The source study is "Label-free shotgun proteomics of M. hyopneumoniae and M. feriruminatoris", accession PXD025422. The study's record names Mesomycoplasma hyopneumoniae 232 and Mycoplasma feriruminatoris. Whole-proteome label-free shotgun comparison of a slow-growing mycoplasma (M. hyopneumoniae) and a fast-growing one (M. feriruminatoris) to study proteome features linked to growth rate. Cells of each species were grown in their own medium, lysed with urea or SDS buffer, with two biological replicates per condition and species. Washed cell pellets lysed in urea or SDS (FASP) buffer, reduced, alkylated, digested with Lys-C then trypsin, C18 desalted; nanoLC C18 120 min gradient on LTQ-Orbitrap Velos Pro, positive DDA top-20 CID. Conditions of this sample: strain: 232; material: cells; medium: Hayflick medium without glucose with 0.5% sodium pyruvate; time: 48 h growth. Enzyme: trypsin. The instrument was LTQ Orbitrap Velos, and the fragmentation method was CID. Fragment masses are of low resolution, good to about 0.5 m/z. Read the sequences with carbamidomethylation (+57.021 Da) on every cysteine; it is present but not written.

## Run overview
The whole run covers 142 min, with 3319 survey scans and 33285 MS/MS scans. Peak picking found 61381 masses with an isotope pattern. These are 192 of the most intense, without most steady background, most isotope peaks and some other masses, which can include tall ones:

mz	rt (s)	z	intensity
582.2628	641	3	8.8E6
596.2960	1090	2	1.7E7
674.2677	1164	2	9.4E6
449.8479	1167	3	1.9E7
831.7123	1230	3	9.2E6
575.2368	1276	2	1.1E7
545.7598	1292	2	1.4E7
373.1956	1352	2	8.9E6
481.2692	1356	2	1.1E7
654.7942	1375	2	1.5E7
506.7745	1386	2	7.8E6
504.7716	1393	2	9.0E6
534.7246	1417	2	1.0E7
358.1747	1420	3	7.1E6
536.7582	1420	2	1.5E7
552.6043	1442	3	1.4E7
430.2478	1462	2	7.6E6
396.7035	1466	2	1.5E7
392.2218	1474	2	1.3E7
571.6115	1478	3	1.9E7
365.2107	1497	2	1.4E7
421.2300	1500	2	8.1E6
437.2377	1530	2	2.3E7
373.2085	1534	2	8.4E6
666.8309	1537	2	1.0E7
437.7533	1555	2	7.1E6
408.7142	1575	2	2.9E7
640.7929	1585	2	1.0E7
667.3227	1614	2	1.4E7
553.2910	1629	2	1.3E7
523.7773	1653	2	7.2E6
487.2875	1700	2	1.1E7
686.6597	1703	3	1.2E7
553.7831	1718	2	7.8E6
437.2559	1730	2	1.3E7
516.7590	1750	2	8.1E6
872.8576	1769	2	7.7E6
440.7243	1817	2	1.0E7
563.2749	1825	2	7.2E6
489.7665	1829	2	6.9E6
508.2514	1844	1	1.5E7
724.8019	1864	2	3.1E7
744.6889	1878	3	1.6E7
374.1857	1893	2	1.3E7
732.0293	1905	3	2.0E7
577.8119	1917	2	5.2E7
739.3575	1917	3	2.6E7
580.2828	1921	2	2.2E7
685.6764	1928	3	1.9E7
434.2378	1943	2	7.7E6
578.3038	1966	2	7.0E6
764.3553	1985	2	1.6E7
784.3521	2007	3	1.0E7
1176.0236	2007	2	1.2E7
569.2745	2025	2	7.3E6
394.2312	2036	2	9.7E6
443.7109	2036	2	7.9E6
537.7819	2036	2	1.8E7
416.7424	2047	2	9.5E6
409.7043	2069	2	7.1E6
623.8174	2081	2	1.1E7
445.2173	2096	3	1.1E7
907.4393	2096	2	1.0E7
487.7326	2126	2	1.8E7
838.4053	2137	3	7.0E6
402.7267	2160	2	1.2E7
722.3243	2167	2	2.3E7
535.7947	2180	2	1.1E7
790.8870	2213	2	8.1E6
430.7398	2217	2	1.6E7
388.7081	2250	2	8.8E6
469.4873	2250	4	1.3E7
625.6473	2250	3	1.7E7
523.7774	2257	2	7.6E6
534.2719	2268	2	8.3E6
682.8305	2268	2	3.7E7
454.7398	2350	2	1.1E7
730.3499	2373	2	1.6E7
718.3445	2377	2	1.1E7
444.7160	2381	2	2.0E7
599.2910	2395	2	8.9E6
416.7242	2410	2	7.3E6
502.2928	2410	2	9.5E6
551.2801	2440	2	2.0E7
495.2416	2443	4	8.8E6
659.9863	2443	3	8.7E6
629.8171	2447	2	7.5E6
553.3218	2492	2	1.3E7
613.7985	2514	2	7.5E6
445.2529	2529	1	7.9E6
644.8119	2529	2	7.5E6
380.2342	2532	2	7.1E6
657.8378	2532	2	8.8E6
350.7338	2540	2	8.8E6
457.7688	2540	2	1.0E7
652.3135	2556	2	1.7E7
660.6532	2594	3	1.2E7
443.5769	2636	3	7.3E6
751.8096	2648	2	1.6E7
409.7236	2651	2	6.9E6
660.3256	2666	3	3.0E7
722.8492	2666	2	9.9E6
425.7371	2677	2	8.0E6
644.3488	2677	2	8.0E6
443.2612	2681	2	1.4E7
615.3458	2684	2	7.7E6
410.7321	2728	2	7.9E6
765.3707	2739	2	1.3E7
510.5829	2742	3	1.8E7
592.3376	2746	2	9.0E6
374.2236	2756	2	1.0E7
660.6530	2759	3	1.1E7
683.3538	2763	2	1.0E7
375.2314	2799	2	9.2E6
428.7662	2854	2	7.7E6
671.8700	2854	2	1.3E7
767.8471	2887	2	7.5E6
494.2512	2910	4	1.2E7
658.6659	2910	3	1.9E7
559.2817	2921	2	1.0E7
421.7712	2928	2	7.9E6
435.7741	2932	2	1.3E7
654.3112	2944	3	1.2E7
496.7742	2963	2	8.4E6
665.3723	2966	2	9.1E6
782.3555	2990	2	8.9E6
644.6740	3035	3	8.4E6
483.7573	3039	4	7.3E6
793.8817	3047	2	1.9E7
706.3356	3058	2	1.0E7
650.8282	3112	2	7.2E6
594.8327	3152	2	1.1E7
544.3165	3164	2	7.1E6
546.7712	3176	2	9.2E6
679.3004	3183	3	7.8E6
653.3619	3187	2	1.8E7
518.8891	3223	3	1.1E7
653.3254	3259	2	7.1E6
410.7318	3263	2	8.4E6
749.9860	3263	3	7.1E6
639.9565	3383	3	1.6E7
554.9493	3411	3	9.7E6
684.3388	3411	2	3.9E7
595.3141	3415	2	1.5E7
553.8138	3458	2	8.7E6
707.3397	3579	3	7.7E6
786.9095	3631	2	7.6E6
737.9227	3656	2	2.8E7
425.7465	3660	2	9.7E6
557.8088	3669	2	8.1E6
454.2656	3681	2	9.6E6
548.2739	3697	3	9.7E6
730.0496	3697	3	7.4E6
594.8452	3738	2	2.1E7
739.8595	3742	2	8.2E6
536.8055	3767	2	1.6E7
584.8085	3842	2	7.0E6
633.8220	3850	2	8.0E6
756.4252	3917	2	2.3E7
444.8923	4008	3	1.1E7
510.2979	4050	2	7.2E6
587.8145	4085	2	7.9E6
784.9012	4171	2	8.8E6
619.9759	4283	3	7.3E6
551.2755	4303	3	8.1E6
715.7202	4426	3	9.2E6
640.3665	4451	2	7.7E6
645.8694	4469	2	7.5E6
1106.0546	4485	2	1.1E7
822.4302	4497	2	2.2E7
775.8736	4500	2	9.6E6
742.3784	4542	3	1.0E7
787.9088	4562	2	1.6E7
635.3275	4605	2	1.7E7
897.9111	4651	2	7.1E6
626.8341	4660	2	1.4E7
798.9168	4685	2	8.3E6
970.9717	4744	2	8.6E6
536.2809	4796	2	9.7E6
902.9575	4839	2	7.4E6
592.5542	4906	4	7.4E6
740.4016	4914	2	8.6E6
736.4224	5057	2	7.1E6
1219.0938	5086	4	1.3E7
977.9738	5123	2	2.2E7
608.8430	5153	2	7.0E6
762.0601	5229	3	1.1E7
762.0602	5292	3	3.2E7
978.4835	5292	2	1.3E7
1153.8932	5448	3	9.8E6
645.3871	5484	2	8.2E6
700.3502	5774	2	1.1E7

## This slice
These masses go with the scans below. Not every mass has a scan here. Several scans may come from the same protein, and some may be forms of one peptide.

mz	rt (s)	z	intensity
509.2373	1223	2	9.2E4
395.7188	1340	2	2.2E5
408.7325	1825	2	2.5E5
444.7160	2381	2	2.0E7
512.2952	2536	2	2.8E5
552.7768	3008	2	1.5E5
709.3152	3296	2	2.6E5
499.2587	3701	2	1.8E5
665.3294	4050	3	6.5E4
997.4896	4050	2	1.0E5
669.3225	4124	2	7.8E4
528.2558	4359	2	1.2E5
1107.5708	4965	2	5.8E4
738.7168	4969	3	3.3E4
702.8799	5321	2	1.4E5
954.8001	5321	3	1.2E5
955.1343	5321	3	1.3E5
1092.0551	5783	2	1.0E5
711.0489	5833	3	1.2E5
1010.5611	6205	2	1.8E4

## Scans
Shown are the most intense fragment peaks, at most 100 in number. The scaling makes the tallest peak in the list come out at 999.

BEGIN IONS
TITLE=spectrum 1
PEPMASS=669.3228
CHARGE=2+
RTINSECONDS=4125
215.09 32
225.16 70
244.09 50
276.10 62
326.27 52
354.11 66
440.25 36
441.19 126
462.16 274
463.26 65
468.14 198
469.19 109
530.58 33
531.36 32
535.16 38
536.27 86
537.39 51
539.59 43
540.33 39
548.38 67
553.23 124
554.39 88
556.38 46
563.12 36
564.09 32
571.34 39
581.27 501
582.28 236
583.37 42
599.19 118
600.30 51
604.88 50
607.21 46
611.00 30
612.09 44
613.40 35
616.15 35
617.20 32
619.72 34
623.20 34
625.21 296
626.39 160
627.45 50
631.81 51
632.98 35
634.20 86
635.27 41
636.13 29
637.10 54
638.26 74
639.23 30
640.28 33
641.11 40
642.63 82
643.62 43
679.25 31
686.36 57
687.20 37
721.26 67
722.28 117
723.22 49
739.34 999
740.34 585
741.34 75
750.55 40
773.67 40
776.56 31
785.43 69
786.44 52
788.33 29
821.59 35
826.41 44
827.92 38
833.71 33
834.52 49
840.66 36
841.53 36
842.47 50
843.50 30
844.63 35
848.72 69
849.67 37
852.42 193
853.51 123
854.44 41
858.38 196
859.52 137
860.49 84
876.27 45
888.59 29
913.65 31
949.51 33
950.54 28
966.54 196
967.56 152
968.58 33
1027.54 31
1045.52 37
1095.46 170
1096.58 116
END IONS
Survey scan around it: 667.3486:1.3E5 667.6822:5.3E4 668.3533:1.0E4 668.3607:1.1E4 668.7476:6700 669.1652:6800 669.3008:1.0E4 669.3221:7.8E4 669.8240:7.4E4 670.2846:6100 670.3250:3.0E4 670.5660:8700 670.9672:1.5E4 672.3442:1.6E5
Match: ELENINYWEK
Confidence in the match: secure
Close rivals: nothing close
From: ABC3 transporter permease C-terminal domain-containing protein (mhp452, Q600K3, Mesomycoplasma hyopneumoniae)
Peak assignments:
- 215.09: a2
- 225.16: b2-18
- 276.10: y2
- 354.11: b3-18
- 462.16: y3
- 463.26: y3+i
- 468.14: b4-18
- 581.27: b5-18
- 599.19: b5
- 600.30: b5+i
- 607.21: y4-18
- 625.21: y4
- 626.39: y4+i
- 721.26: y5-18
- 722.28: y5-17
- 723.22: y5-17+i
- 739.34: y5
- 740.34: y5+i
- 852.42: y6
- 853.51: y6+i
- 858.38: b7-18
- 859.52: b7-18+i
- 876.27: b7
- 966.54: y7
- 967.56: y7+i
- 1095.46: y8
- 1096.58: y8+i

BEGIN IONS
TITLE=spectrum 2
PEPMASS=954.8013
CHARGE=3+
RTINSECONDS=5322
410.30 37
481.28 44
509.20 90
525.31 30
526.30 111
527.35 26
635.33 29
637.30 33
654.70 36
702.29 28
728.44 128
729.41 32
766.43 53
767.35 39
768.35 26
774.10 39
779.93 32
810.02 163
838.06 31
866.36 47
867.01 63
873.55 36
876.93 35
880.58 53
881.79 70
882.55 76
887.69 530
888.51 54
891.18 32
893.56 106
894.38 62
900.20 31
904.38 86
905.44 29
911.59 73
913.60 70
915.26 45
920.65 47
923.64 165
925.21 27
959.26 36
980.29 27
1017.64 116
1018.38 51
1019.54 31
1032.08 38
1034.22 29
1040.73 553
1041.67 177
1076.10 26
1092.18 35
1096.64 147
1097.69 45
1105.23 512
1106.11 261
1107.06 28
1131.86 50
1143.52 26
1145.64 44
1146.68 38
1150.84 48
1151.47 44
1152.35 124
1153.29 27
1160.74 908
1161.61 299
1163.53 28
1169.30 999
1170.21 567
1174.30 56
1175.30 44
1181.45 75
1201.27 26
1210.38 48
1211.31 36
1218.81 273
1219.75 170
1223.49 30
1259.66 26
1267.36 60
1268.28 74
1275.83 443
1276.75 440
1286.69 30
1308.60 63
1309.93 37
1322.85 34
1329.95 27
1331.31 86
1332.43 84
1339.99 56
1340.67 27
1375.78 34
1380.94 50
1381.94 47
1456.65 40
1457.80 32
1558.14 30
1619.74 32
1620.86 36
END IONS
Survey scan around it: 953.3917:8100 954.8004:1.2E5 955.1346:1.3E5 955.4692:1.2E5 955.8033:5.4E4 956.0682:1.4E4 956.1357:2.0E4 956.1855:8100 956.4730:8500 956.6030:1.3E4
Match: LAQNVQEYANLYFYQHLQNYSQK
Confidence in the match: secure
Close rivals: nothing close
From: ABC3 transporter permease C-terminal domain-containing protein (mhp452, Q600K3, Mesomycoplasma hyopneumoniae)
Peak assignments:
- 525.31: y4
- 526.30: b5
- 527.35: b5+i
- 728.44: y11^2
- 810.02: y12^2
- 880.58: y7
- 887.69: y21-18^3
- 893.56: y21^3
- 923.64: y14^2 or b15^2
- 959.26: y15^2
- 1017.64: y8 or b9
- 1040.73: y16^2
- 1105.23: y17^2
- 1145.64: y9
- 1146.68: y9+i
- 1169.30: y18^2
- 1218.81: y19^2
- 1275.83: y20^2
- 1308.60: y10

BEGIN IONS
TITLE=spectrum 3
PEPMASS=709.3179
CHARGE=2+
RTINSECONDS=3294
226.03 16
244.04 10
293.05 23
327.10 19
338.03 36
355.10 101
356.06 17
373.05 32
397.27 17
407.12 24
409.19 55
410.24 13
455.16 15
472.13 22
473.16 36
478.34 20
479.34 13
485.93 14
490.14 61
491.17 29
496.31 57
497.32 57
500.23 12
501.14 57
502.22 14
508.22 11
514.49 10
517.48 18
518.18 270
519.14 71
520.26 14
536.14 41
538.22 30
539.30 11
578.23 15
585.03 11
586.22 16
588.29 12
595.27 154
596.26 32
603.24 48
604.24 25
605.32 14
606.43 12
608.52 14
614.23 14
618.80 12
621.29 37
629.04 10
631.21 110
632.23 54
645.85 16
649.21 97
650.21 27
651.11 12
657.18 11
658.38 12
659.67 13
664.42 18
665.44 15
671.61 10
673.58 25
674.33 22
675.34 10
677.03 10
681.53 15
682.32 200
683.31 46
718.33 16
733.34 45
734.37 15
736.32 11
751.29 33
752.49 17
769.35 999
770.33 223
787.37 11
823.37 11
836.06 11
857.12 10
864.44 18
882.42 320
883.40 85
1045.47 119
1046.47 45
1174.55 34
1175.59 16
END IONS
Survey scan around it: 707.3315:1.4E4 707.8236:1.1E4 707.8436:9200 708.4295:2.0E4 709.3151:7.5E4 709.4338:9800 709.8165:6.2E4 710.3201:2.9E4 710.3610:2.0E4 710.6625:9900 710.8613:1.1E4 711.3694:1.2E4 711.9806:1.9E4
Match: ENEYISSGEFSR
Confidence in the match: secure
Close rivals: nothing close
From: ABC3 transporter permease C-terminal domain-containing protein (mhp452, Q600K3, Mesomycoplasma hyopneumoniae)
Peak assignments:
- 355.10: b3-18
- 373.05: b3
- 409.19: y3
- 410.24: y3+i
- 518.18: b4-18
- 536.14: b4
- 538.22: y4
- 539.30: y4+i
- 595.27: y5
- 596.26: y5+i
- 621.29: a5
- 631.21: b5-18
- 649.21: b5
- 650.21: b5+i
- 682.32: y6
- 683.31: y6+i
- 751.29: y7-18
- 752.49: y7-18+i
- 769.35: y7
- 770.33: y7+i
- 882.42: y8
- 883.40: y8+i
- 1045.47: y9
- 1046.47: y9+i
- 1174.55: y10
- 1175.59: y10+i

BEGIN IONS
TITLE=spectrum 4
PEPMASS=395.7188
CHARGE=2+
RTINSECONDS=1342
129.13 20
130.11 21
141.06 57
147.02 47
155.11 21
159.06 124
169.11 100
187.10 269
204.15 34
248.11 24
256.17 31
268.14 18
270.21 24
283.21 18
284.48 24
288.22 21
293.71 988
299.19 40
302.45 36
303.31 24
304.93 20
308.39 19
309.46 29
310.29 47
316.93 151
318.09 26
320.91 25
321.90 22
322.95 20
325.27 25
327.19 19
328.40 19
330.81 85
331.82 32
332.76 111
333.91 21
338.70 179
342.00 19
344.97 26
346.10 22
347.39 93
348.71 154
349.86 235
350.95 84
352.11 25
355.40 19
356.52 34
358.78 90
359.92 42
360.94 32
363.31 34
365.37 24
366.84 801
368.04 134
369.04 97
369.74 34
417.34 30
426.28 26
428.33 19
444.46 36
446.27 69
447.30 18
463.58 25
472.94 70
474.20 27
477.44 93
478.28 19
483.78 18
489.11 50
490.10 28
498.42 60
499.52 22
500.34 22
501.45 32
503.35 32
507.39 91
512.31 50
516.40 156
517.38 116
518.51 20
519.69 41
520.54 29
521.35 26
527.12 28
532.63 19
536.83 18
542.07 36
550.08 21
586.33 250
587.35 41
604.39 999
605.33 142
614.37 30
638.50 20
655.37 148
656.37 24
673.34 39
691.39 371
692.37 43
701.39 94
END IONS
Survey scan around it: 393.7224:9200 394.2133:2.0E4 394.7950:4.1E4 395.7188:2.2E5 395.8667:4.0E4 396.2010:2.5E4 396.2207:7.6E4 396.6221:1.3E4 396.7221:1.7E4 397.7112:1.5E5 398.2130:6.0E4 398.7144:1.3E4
Match: VSSAELGK
Confidence in the match: secure
Close rivals: nothing close
From: ABC3 transporter permease C-terminal domain-containing protein (mhp452, Q600K3, Mesomycoplasma hyopneumoniae)
Peak assignments:
- 130.11: y1-17
- 159.06: a2
- 169.11: b2-18
- 187.10: b2
- 204.15: y2
- 256.17: b3-18
- 293.71: y6-18^2
- 299.19: y3-18
- 474.20: b5
- 500.34: y5-17
- 586.33: y6-18
- 604.39: y6
- 605.33: y6+i
- 673.34: y7-18
- 691.39: y7
- 692.37: y7+i

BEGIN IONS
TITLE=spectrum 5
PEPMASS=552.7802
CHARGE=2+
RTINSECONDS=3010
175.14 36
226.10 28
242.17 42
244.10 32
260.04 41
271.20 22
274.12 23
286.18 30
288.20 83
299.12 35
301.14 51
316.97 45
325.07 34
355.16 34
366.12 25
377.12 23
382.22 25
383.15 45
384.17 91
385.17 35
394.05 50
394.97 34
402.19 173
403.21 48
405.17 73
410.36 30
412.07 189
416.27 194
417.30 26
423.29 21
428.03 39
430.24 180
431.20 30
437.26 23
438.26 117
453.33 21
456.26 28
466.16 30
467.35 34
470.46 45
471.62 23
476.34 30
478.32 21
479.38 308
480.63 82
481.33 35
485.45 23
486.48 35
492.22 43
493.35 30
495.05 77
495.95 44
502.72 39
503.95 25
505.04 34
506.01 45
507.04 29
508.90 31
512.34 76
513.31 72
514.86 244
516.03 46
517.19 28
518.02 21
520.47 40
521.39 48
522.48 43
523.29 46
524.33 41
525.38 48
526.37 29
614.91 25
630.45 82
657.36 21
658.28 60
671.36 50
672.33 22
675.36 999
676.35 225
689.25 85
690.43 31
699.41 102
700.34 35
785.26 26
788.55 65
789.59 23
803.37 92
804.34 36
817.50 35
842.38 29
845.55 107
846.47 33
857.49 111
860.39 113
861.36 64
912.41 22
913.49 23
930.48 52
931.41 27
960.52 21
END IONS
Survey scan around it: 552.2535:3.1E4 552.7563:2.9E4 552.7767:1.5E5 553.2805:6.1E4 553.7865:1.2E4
Match: GSDGIQMQIR
Confidence in the match: probable
Close rivals: nothing close
From: ABC3 transporter permease C-terminal domain-containing protein (mhp452, Q600K3, Mesomycoplasma hyopneumoniae)
Peak assignments:
- 175.14: y1
- 242.17: b3-18
- 260.04: b3
- 271.20: y2-17
- 288.20: y2
- 299.12: b4-18
- 402.19: a5
- 416.27: y3
- 417.30: y3+i
- 430.24: b5
- 431.20: b5+i
- 480.63: y8^2
- 671.36: b7-18
- 675.36: y5
- 676.35: y5+i
- 689.25: b7
- 690.43: b7+i
- 845.55: y7
- 846.47: y7+i
- 912.41: b9-18
- 930.48: b9
- 931.41: b9+i
- 960.52: y8

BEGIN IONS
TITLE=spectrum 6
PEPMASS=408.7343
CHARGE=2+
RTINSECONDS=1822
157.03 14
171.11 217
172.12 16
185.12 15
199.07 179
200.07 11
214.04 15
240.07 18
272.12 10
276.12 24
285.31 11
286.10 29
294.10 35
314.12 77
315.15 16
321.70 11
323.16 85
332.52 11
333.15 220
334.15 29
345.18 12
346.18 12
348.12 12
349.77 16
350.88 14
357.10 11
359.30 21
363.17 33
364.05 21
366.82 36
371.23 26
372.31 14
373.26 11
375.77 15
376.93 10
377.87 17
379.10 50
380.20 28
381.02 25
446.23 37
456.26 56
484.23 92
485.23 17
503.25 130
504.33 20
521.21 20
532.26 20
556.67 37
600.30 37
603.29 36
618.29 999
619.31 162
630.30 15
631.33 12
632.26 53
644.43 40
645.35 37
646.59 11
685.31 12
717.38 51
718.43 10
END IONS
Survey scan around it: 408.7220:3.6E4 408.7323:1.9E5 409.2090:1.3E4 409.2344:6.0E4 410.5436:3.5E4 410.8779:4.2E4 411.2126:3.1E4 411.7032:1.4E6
Match: VVDGIGTR
Confidence in the match: secure
Close rivals: nothing close
From: ABC3 transporter permease C-terminal domain-containing protein (mhp452, Q600K3, Mesomycoplasma hyopneumoniae)
Peak assignments:
- 171.11: a2
- 199.07: b2
- 276.12: y2
- 286.10: a3
- 314.12: b3
- 333.15: y3
- 359.30: y7^2
- 371.23: b4
- 446.23: y4
- 456.26: a5
- 484.23: b5
- 503.25: y5
- 504.33: y5+i
- 600.30: y6-18
- 618.29: y6
- 619.31: y6+i
- 717.38: y7
- 718.43: y7+i

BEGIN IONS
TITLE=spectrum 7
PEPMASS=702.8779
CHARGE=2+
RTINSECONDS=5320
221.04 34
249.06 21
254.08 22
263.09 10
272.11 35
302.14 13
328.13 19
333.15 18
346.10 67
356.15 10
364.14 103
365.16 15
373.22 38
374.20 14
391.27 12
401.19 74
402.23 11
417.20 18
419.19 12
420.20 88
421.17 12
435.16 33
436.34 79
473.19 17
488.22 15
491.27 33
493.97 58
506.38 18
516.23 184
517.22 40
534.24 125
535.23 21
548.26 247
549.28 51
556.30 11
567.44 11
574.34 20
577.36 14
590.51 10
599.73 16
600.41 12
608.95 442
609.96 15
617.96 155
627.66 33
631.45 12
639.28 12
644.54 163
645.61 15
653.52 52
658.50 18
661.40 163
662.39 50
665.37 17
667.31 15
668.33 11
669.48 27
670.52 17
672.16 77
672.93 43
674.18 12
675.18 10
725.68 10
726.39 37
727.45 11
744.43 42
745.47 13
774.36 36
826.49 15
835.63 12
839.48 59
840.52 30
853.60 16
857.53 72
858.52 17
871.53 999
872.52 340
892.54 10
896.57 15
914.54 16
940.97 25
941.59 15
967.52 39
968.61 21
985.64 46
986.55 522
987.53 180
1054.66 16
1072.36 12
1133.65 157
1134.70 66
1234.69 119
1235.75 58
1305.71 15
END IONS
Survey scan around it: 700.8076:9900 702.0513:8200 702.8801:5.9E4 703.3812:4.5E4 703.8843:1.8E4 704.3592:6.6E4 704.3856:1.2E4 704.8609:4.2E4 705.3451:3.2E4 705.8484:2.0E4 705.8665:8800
Match: VATFDPILGASWK
Confidence in the match: secure
Close rivals: nothing close
From: ABC3 transporter permease C-terminal domain-containing protein (mhp452, Q600K3, Mesomycoplasma hyopneumoniae)
Peak assignments:
- 254.08: b3-18
- 272.11: b3
- 401.19: b4-18
- 420.20: y3
- 421.17: y3+i
- 436.34: y8^2
- 491.27: y4
- 493.97: y9^2
- 516.23: b5-18
- 534.24: b5
- 535.23: b5+i
- 548.26: y5
- 549.28: y5+i
- 608.95: y11-18^2
- 617.96: y11^2
- 644.54: y12-18^2
- 653.52: y12^2
- 661.40: y6
- 662.39: y6+i
- 726.39: b7-18
- 727.45: b7-18+i
- 744.43: b7
- 745.47: b7+i
- 774.36: y7
- 839.48: b8-18
- 857.53: b8
- 858.52: b8+i
- 871.53: y8
- 872.52: y8+i
- 967.52: b10-18
- 985.64: b10
- 986.55: y9
- 987.53: y9+i
- 1133.65: y10
- 1134.70: y10+i
- 1234.69: y11
- 1235.75: y11+i

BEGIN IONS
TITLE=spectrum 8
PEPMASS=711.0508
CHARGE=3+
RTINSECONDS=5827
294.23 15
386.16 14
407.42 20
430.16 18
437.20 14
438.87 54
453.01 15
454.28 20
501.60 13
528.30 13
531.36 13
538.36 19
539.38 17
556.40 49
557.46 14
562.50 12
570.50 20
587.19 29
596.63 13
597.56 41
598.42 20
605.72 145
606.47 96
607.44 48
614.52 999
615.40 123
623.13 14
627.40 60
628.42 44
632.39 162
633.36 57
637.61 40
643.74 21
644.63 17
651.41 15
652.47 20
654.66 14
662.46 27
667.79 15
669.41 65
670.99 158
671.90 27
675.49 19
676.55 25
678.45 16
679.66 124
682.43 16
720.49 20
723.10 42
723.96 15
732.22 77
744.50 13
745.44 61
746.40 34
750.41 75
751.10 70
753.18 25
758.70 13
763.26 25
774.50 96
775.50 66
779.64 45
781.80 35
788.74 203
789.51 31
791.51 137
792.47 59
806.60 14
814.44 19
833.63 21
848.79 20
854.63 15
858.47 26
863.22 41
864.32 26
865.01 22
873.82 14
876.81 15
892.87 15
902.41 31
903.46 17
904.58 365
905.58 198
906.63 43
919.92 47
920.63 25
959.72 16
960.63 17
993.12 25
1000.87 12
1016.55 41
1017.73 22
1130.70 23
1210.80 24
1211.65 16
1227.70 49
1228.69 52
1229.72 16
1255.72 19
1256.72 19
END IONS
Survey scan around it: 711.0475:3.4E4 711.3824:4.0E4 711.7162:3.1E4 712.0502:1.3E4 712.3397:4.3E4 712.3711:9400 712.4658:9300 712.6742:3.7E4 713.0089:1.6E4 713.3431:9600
Match: ADLHGIIALPNNQFGYIFK
Confidence in the match: secure
Close rivals: nothing close
From: ABC3 transporter permease C-terminal domain-containing protein (mhp452, Q600K3, Mesomycoplasma hyopneumoniae)
Peak assignments:
- 606.47: b12-18^2
- 614.52: y10^2
- 627.40: y5
- 679.66: b13^2
- 774.50: y6
- 791.51: b8
- 792.47: b8+i
- 863.22: b16^2
- 904.58: b9
- 905.58: b9+i
- 993.12: b18^2
- 1016.55: y8
- 1017.73: y8+i
- 1130.70: y9
- 1227.70: y10

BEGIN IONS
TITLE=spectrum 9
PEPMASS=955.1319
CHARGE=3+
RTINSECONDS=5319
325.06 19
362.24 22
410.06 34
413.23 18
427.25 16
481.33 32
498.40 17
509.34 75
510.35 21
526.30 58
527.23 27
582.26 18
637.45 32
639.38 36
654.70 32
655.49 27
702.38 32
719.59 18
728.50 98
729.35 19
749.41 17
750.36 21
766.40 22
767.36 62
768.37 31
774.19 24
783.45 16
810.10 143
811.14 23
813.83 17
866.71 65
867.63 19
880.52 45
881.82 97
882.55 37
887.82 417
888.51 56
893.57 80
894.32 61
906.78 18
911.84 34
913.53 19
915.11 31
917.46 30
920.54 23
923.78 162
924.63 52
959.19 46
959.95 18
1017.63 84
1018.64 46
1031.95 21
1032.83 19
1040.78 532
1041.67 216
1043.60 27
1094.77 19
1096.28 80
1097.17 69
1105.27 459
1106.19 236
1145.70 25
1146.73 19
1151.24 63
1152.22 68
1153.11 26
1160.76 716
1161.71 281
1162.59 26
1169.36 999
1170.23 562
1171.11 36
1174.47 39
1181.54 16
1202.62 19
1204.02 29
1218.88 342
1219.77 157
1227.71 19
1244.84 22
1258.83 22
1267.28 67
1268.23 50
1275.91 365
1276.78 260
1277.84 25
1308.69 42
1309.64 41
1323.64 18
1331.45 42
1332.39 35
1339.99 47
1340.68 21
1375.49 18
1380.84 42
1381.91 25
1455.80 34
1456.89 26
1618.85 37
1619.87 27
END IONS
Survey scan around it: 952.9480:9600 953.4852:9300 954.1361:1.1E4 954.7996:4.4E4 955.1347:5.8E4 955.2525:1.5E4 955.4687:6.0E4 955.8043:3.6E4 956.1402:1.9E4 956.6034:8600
Match: LAQNVQEYANLYFYQ[Deamidated]HLQNYSQK
Confidence in the match: outside chance
Close rivals: LAQNVQEYAN[Deamidated]LYFYQHLQNYSQK - outside chance; LAQNVQ[Deamidated]EYANLYFYQHLQNYSQK - outside chance; LAQNVQEYANLYFYQHLQN[Deamidated]YSQK - outside chance
From: ABC3 transporter permease C-terminal domain-containing protein (mhp452, Q600K3, Mesomycoplasma hyopneumoniae), if the peptide is right
Peak assignments (first sequence):
- 362.24: y3
- 526.30: b5
- 527.23: b5+i
- 639.38: y5
- 728.50: y11^2
- 750.36: y6-17
- 766.40: b7-17
- 767.36: y6
- 768.37: y6+i
- 810.10: y12^2
- 880.52: y7
- 923.78: y14^2 or b15^2
- 1017.63: y8 or b9
- 1040.78: y16^2 or b17-17^2
- 1105.27: y17^2
- 1169.36: y18^2
- 1218.88: y19^2
- 1275.91: y20^2

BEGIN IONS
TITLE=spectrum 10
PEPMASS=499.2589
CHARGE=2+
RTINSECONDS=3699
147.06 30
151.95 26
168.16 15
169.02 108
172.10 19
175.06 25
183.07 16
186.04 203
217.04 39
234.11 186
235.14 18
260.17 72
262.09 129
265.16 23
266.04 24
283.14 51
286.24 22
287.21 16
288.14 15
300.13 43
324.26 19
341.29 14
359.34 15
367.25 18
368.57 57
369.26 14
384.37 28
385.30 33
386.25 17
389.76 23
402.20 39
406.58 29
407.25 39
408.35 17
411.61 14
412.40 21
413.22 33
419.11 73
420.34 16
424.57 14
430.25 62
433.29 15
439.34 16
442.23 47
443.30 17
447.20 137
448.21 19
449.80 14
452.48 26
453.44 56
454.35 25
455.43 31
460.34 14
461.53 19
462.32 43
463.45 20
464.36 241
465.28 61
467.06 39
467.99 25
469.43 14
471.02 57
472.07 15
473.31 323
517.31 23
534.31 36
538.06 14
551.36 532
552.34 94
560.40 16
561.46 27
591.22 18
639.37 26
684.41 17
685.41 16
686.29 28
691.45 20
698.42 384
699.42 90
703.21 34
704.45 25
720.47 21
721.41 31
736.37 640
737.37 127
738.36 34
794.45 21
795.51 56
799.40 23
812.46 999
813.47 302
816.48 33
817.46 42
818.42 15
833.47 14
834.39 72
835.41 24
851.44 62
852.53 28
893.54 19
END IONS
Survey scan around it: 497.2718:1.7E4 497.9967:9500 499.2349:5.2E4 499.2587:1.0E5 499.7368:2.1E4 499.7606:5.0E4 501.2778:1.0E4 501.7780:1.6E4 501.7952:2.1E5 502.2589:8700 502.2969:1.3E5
Match: GQNFSGFIK
Confidence in the match: secure
Close rivals: nothing close
From: ABC3 transporter permease C-terminal domain-containing protein (mhp452, Q600K3, Mesomycoplasma hyopneumoniae)
Peak assignments:
- 147.06: y1
- 169.02: b2-17
- 186.04: b2
- 260.17: y2
- 283.14: b3-17
- 300.13: b3
- 407.25: y3
- 430.25: b4-17
- 447.20: b4
- 448.21: b4+i
- 464.36: y4
- 465.28: y4+i
- 517.31: b5-17
- 551.36: y5
- 552.34: y5+i
- 698.42: y6
- 699.42: y6+i
- 721.41: b7-17
- 738.36: b7
- 794.45: y7-18
- 795.51: y7-17
- 812.46: y7
- 813.47: y7+i
- 834.39: b8-17
- 835.41: b8-17+i
- 851.44: b8
- 852.53: b8+i

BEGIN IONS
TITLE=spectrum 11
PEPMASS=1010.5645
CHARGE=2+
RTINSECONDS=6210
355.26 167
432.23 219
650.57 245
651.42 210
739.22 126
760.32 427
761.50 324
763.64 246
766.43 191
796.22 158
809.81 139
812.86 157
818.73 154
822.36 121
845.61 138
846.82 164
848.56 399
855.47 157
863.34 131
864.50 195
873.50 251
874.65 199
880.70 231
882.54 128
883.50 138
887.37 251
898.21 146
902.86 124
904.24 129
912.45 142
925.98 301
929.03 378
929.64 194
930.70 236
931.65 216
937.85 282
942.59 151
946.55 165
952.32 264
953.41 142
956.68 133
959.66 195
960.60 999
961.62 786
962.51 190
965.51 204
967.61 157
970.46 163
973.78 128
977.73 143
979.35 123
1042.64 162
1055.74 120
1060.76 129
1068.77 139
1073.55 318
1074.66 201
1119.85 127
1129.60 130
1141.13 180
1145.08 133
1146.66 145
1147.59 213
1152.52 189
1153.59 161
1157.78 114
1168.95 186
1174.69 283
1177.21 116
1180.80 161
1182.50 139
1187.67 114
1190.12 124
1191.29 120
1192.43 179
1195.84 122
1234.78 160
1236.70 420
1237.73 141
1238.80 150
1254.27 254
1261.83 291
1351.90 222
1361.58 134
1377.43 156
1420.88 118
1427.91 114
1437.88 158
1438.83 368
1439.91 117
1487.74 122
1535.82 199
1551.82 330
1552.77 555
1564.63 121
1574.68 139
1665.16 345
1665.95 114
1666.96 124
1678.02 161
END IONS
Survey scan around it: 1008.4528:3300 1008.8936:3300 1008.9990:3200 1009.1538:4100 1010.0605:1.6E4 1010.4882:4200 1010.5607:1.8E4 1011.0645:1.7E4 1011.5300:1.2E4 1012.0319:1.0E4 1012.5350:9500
Match: QLIINSN[Deamidated]YISLSQILGDK
Confidence in the match: favoured
Close rivals: QLIINSNYISLSQILGDK selected as M+1 - outside chance
The extra dalton could be deamidation or an isotope peak.
From: ABC3 transporter permease C-terminal domain-containing protein (mhp452, Q600K3, Mesomycoplasma hyopneumoniae)
Peak assignments (first sequence):
- 355.26: b3
- 432.23: y4
- 760.32: y7
- 766.43: b7-18
- 855.47: y8-18
- 873.50: y8
- 946.55: y17^2
- 960.60: y9
- 961.62: y9+i
- 1042.64: b9-18
- 1060.76: b9
- 1073.55: y10
- 1074.66: y10+i
- 1129.60: b10-18
- 1147.59: b10
- 1236.70: y11
- 1237.73: y11+i
- 1351.90: y12
- 1438.83: y13
- 1439.91: y13+i
- 1552.77: y14

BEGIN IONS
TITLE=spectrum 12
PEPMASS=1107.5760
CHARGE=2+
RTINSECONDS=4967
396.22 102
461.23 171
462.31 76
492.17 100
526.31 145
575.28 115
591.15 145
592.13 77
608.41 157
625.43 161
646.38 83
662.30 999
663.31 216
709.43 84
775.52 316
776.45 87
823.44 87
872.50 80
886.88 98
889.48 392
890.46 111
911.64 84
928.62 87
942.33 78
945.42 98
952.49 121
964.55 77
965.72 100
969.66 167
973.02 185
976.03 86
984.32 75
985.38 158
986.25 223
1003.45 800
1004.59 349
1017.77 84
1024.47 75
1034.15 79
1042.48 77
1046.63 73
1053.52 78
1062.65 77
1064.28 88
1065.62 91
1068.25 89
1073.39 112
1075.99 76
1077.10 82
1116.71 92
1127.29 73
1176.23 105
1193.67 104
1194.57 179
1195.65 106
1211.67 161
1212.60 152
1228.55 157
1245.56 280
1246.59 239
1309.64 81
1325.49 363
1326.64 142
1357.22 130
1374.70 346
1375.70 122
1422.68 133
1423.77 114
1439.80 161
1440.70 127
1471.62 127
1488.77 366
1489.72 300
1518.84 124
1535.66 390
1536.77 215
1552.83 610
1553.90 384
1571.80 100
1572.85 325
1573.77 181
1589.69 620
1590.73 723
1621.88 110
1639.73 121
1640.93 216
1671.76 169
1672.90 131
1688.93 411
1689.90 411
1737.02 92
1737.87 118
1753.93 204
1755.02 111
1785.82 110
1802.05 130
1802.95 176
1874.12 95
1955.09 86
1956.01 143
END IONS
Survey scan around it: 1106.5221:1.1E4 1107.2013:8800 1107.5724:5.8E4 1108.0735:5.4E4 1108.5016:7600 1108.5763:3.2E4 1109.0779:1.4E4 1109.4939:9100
Match: NNLALVTNEELNNISNSNIK
Confidence in the match: secure
Close rivals: nothing close
From: ABC3 transporter permease C-terminal domain-containing protein (mhp452, Q600K3, Mesomycoplasma hyopneumoniae)
Peak assignments:
- 396.22: b4-17
- 461.23: y4
- 526.31: b5
- 575.28: y5
- 608.41: b6-17
- 625.43: b6
- 662.30: y6
- 663.31: y6+i
- 709.43: b7-17
- 775.52: y7
- 776.45: y7+i
- 823.44: b8-17
- 872.50: y8-17
- 889.48: y8
- 890.46: y8+i
- 952.49: b9-17
- 969.66: b9
- 1003.45: y9
- 1004.59: y9+i
- 1116.71: y10
- 1193.67: b11-18
- 1194.57: b11-17
- 1195.65: b11-17+i
- 1211.67: b11
- 1212.60: b11+i
- 1228.55: y11-17
- 1245.56: y11
- 1246.59: y11+i
- 1325.49: b12
- 1326.64: b12+i
- 1374.70: y12
- 1375.70: y12+i
- 1422.68: b13-17
- 1423.77: b13-17+i
- 1439.80: b13
- 1440.70: b13+i
- 1471.62: y13-17
- 1488.77: y13
- 1489.72: y13+i
- 1552.83: b14
- 1553.90: b14+i
- 1571.80: y14-18
- 1589.69: y14
- 1590.73: y14+i
- 1621.88: b15-18
- 1639.73: b15
- 1671.76: y15-17
- 1672.90: y15-17+i
- 1688.93: y15
- 1689.90: y15+i
- 1753.93: b16
- 1755.02: b16+i
- 1802.05: y16
- 1802.95: y16+i
- 1955.09: b18

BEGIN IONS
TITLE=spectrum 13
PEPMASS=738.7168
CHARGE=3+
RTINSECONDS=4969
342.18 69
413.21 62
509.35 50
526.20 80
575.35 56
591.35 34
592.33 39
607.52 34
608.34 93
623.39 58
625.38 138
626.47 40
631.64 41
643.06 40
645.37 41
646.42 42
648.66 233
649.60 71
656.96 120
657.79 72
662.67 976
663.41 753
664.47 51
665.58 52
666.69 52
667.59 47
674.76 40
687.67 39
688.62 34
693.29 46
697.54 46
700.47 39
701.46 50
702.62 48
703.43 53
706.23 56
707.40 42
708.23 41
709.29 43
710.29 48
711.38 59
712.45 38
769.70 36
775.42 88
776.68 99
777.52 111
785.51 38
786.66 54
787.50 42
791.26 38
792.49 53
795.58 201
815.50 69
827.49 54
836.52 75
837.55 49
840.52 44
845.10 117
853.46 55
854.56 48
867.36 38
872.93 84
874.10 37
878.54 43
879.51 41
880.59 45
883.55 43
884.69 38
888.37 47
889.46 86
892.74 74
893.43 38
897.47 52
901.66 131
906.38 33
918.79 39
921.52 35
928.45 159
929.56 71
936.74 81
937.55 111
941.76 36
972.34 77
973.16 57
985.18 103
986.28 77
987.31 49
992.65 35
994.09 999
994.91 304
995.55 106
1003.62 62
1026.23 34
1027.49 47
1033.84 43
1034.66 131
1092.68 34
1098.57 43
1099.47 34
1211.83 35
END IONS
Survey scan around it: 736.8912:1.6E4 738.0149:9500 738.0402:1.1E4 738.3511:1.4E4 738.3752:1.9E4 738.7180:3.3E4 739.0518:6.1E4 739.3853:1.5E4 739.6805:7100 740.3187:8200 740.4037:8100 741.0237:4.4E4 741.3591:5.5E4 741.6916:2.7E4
The same neutral mass as scan 12, in a different charge state and at about the same time. Recurring here: scan 12's b5, b6, y5, y7 and y8.
Match: NNLALVTNEELNNISNSNIK
Confidence in the match: secure
Close rivals: nothing close
From: ABC3 transporter permease C-terminal domain-containing protein (mhp452, Q600K3, Mesomycoplasma hyopneumoniae)
Peak assignments:
- 342.18: b3
- 413.21: b4
- 526.20: b5
- 575.35: y5
- 608.34: b6-17
- 625.38: b6
- 626.47: b6+i
- 663.41: b12^2
- 775.42: y7
- 795.58: y14^2
- 840.52: b8
- 845.10: y15^2
- 889.46: y8
- 901.66: y16^2
- 928.45: y17-17^2 or y17-18^2
- 936.74: y17^2
- 1034.66: b19^2
- 1098.57: b10
- 1099.47: b10+i

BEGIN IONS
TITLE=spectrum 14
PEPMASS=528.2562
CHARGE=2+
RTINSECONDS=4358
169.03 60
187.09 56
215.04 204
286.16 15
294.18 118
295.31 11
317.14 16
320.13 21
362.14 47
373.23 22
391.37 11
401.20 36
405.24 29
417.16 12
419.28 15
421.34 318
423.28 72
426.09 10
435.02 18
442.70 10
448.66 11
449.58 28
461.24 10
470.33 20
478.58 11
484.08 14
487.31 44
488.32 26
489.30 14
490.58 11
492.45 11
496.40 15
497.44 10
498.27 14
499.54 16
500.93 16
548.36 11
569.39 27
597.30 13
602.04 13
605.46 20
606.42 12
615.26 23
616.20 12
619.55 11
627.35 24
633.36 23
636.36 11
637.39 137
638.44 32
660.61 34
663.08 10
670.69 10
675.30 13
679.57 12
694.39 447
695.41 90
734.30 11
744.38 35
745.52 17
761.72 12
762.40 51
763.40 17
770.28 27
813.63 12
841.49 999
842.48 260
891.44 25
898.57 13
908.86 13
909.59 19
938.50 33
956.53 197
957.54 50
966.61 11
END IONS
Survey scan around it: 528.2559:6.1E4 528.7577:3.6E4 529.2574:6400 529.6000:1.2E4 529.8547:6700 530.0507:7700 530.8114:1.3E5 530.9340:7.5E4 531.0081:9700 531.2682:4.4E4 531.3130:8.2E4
Match: VDFGDVEFK
Confidence in the match: secure
Close rivals: nothing close
From: ABC3 transporter permease C-terminal domain-containing protein (mhp452, Q600K3, Mesomycoplasma hyopneumoniae)
Peak assignments:
- 187.09: a2
- 215.04: b2
- 294.18: y2
- 362.14: b3
- 401.20: b4-18
- 405.24: y3-18
- 421.34: y7^2
- 423.28: y3
- 615.26: b6-18
- 616.20: b6-18+i
- 633.36: b6
- 637.39: y5
- 638.44: y5+i
- 694.39: y6
- 695.41: y6+i
- 744.38: b7-18
- 745.52: b7-18+i
- 762.40: b7
- 763.40: b7+i
- 841.49: y7
- 842.48: y7+i
- 891.44: b8-18
- 938.50: y8-18
- 956.53: y8
- 957.54: y8+i

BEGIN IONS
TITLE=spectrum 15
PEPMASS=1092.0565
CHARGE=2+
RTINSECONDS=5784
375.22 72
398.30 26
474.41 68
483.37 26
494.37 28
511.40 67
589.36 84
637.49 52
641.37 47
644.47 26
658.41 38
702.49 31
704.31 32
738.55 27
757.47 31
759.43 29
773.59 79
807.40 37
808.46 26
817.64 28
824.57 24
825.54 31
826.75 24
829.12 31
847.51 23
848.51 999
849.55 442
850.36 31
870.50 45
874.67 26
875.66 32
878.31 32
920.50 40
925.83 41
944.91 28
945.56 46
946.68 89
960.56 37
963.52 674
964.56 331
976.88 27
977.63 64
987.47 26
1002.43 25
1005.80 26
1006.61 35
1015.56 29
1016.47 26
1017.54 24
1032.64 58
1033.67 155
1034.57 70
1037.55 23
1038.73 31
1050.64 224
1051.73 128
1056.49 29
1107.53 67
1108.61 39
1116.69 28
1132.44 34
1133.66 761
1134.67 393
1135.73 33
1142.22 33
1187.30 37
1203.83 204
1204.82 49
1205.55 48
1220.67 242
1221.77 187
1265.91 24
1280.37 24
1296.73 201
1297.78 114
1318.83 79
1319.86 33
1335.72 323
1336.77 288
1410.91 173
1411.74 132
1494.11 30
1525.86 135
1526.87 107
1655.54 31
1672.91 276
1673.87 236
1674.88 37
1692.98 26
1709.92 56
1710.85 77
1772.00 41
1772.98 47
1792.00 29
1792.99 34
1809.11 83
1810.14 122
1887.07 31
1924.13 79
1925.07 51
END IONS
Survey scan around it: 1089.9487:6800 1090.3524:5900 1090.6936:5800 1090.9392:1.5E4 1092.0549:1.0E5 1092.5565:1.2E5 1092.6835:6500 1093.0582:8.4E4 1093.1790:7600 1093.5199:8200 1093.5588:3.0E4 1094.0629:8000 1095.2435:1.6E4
Match: IIANVFDNYGIDPNYVDLK
Confidence in the match: secure
Close rivals: nothing close
From: ABC3 transporter permease C-terminal domain-containing protein (mhp452, Q600K3, Mesomycoplasma hyopneumoniae)
Peak assignments:
- 375.22: y3
- 474.41: y4
- 483.37: a5
- 494.37: b5-17
- 511.40: b5
- 637.49: y5
- 641.37: b6-17
- 658.41: b6
- 773.59: b7
- 848.51: y7
- 849.55: y7+i
- 870.50: b8-17
- 945.56: y8-18
- 963.52: y8
- 964.56: y8+i
- 1032.64: b9-18
- 1033.67: b9-17
- 1034.57: b9-17+i
- 1050.64: b9
- 1051.73: b9+i
- 1107.53: b10
- 1108.61: b10+i
- 1116.69: y10-17
- 1133.66: y10
- 1134.67: y10+i
- 1220.67: b11
- 1221.77: b11+i
- 1296.73: y11
- 1297.78: y11+i
- 1335.72: b12
- 1336.77: b12+i
- 1410.91: y12
- 1411.74: y12+i
- 1525.86: y13
- 1526.87: y13+i
- 1672.91: y14
- 1673.87: y14+i
- 1709.92: b15
- 1772.00: y15
- 1772.98: y15+i
- 1792.00: b16-17
- 1792.99: b16-17+i
- 1809.11: b16

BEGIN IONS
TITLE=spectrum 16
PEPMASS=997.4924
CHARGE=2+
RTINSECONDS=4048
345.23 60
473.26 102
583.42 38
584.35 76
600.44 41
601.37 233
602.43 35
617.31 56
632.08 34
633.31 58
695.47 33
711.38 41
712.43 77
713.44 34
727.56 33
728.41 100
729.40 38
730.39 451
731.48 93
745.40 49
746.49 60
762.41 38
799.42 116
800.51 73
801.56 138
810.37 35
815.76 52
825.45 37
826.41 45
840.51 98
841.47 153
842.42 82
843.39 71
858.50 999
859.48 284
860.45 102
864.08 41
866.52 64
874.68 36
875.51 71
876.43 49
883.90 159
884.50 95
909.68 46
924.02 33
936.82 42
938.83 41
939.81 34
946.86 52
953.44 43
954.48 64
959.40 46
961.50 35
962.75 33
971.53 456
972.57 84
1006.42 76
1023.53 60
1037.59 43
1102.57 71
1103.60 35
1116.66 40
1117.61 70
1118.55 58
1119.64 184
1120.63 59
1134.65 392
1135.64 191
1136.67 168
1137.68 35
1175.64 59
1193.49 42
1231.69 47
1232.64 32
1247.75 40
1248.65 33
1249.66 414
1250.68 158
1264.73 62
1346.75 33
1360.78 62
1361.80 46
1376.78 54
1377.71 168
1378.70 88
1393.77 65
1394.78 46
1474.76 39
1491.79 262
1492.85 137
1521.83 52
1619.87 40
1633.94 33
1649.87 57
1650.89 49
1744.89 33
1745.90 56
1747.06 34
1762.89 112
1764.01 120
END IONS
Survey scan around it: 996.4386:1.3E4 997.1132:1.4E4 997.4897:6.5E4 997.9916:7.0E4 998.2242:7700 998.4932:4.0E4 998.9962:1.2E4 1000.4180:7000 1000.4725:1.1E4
Match: INFQNQDYIQEQQIGR
Confidence in the match: secure
Close rivals: nothing close
From: ABC3 transporter permease C-terminal domain-containing protein (mhp452, Q600K3, Mesomycoplasma hyopneumoniae)
Peak assignments:
- 345.23: y3
- 473.26: y4
- 583.42: y5-18
- 584.35: y5-17
- 600.44: b5-17
- 601.37: y5
- 602.43: y5+i
- 617.31: b5
- 712.43: y6-18
- 728.41: b6-17
- 729.40: b6-17+i
- 730.39: y6
- 731.48: y6+i
- 745.40: b6
- 746.49: y12^2
- 801.56: y13-18^2
- 840.51: y7-18
- 841.47: y7-17
- 858.50: y7
- 859.48: y7+i
- 860.45: b7
- 883.90: y14^2
- 954.48: y8-17
- 971.53: y8
- 972.57: y8+i
- 1006.42: b8-17
- 1023.53: b8
- 1116.66: y9-18
- 1117.61: y9-17
- 1119.64: b9-17
- 1120.63: b9-17+i
- 1134.65: y9
- 1135.64: y9+i
- 1231.69: y10-18
- 1249.66: y10
- 1250.68: y10+i
- 1264.73: b10
- 1360.78: y11-17
- 1361.80: y11-17+i
- 1377.71: y11
- 1378.70: y11+i
- 1393.77: b11
- 1394.78: b11+i
- 1474.76: y12-17
- 1491.79: y12
- 1492.85: y12+i
- 1521.83: b12
- 1619.87: y13
- 1649.87: b13
- 1650.89: b13+i
- 1744.89: b14-18
- 1745.90: b14-17
- 1747.06: b14-17+i
- 1762.89: b14
- 1764.01: b14+i

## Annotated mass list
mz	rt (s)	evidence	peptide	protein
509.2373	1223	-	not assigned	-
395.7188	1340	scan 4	VSSAELGK	mhp452
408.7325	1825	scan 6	VVDGIGTR	mhp452
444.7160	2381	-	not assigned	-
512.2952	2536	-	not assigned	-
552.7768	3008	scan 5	GSDGIQMQIR	mhp452
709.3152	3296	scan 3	ENEYISSGEFSR	mhp452
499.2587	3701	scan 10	GQNFSGFIK	mhp452
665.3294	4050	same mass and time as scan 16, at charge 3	INFQNQDYIQEQQIGR	mhp452
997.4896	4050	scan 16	INFQNQDYIQEQQIGR	mhp452
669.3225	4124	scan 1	ELENINYWEK	mhp452
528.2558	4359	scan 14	VDFGDVEFK	mhp452
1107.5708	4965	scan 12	NNLALVTNEELNNISNSNIK	mhp452
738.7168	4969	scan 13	NNLALVTNEELNNISNSNIK	mhp452
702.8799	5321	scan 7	VATFDPILGASWK	mhp452
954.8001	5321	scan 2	LAQNVQEYANLYFYQHLQNYSQK	mhp452
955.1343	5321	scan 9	LAQNVQEYANLYFYQ[Deamidated]HLQNYSQK (only a guess)	mhp452, if the peptide is right
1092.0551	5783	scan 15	IIANVFDNYGIDPNYVDLK	mhp452
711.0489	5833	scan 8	ADLHGIIALPNNQFGYIFK	mhp452
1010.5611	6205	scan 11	QLIINSN[Deamidated]YISLSQILGDK (uncertain)	mhp452

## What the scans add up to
- Scans 1, 2, 3, 4, 5, 6, 7, 8, 10, 11, 12, 13, 14, 15 and 16: 14 peptides of ABC3 transporter permease C-terminal domain-containing protein (mhp452, Q600K3, Mesomycoplasma hyopneumoniae). These scans cover residues 95-112, 115-126, 213-225, 269-278, 334-342, 358-367, 415-434, 441-463, 471-478, 513-528, 551-558, 567-594 and 630-648 of its 2651 residues. Scan 9 may belong here too.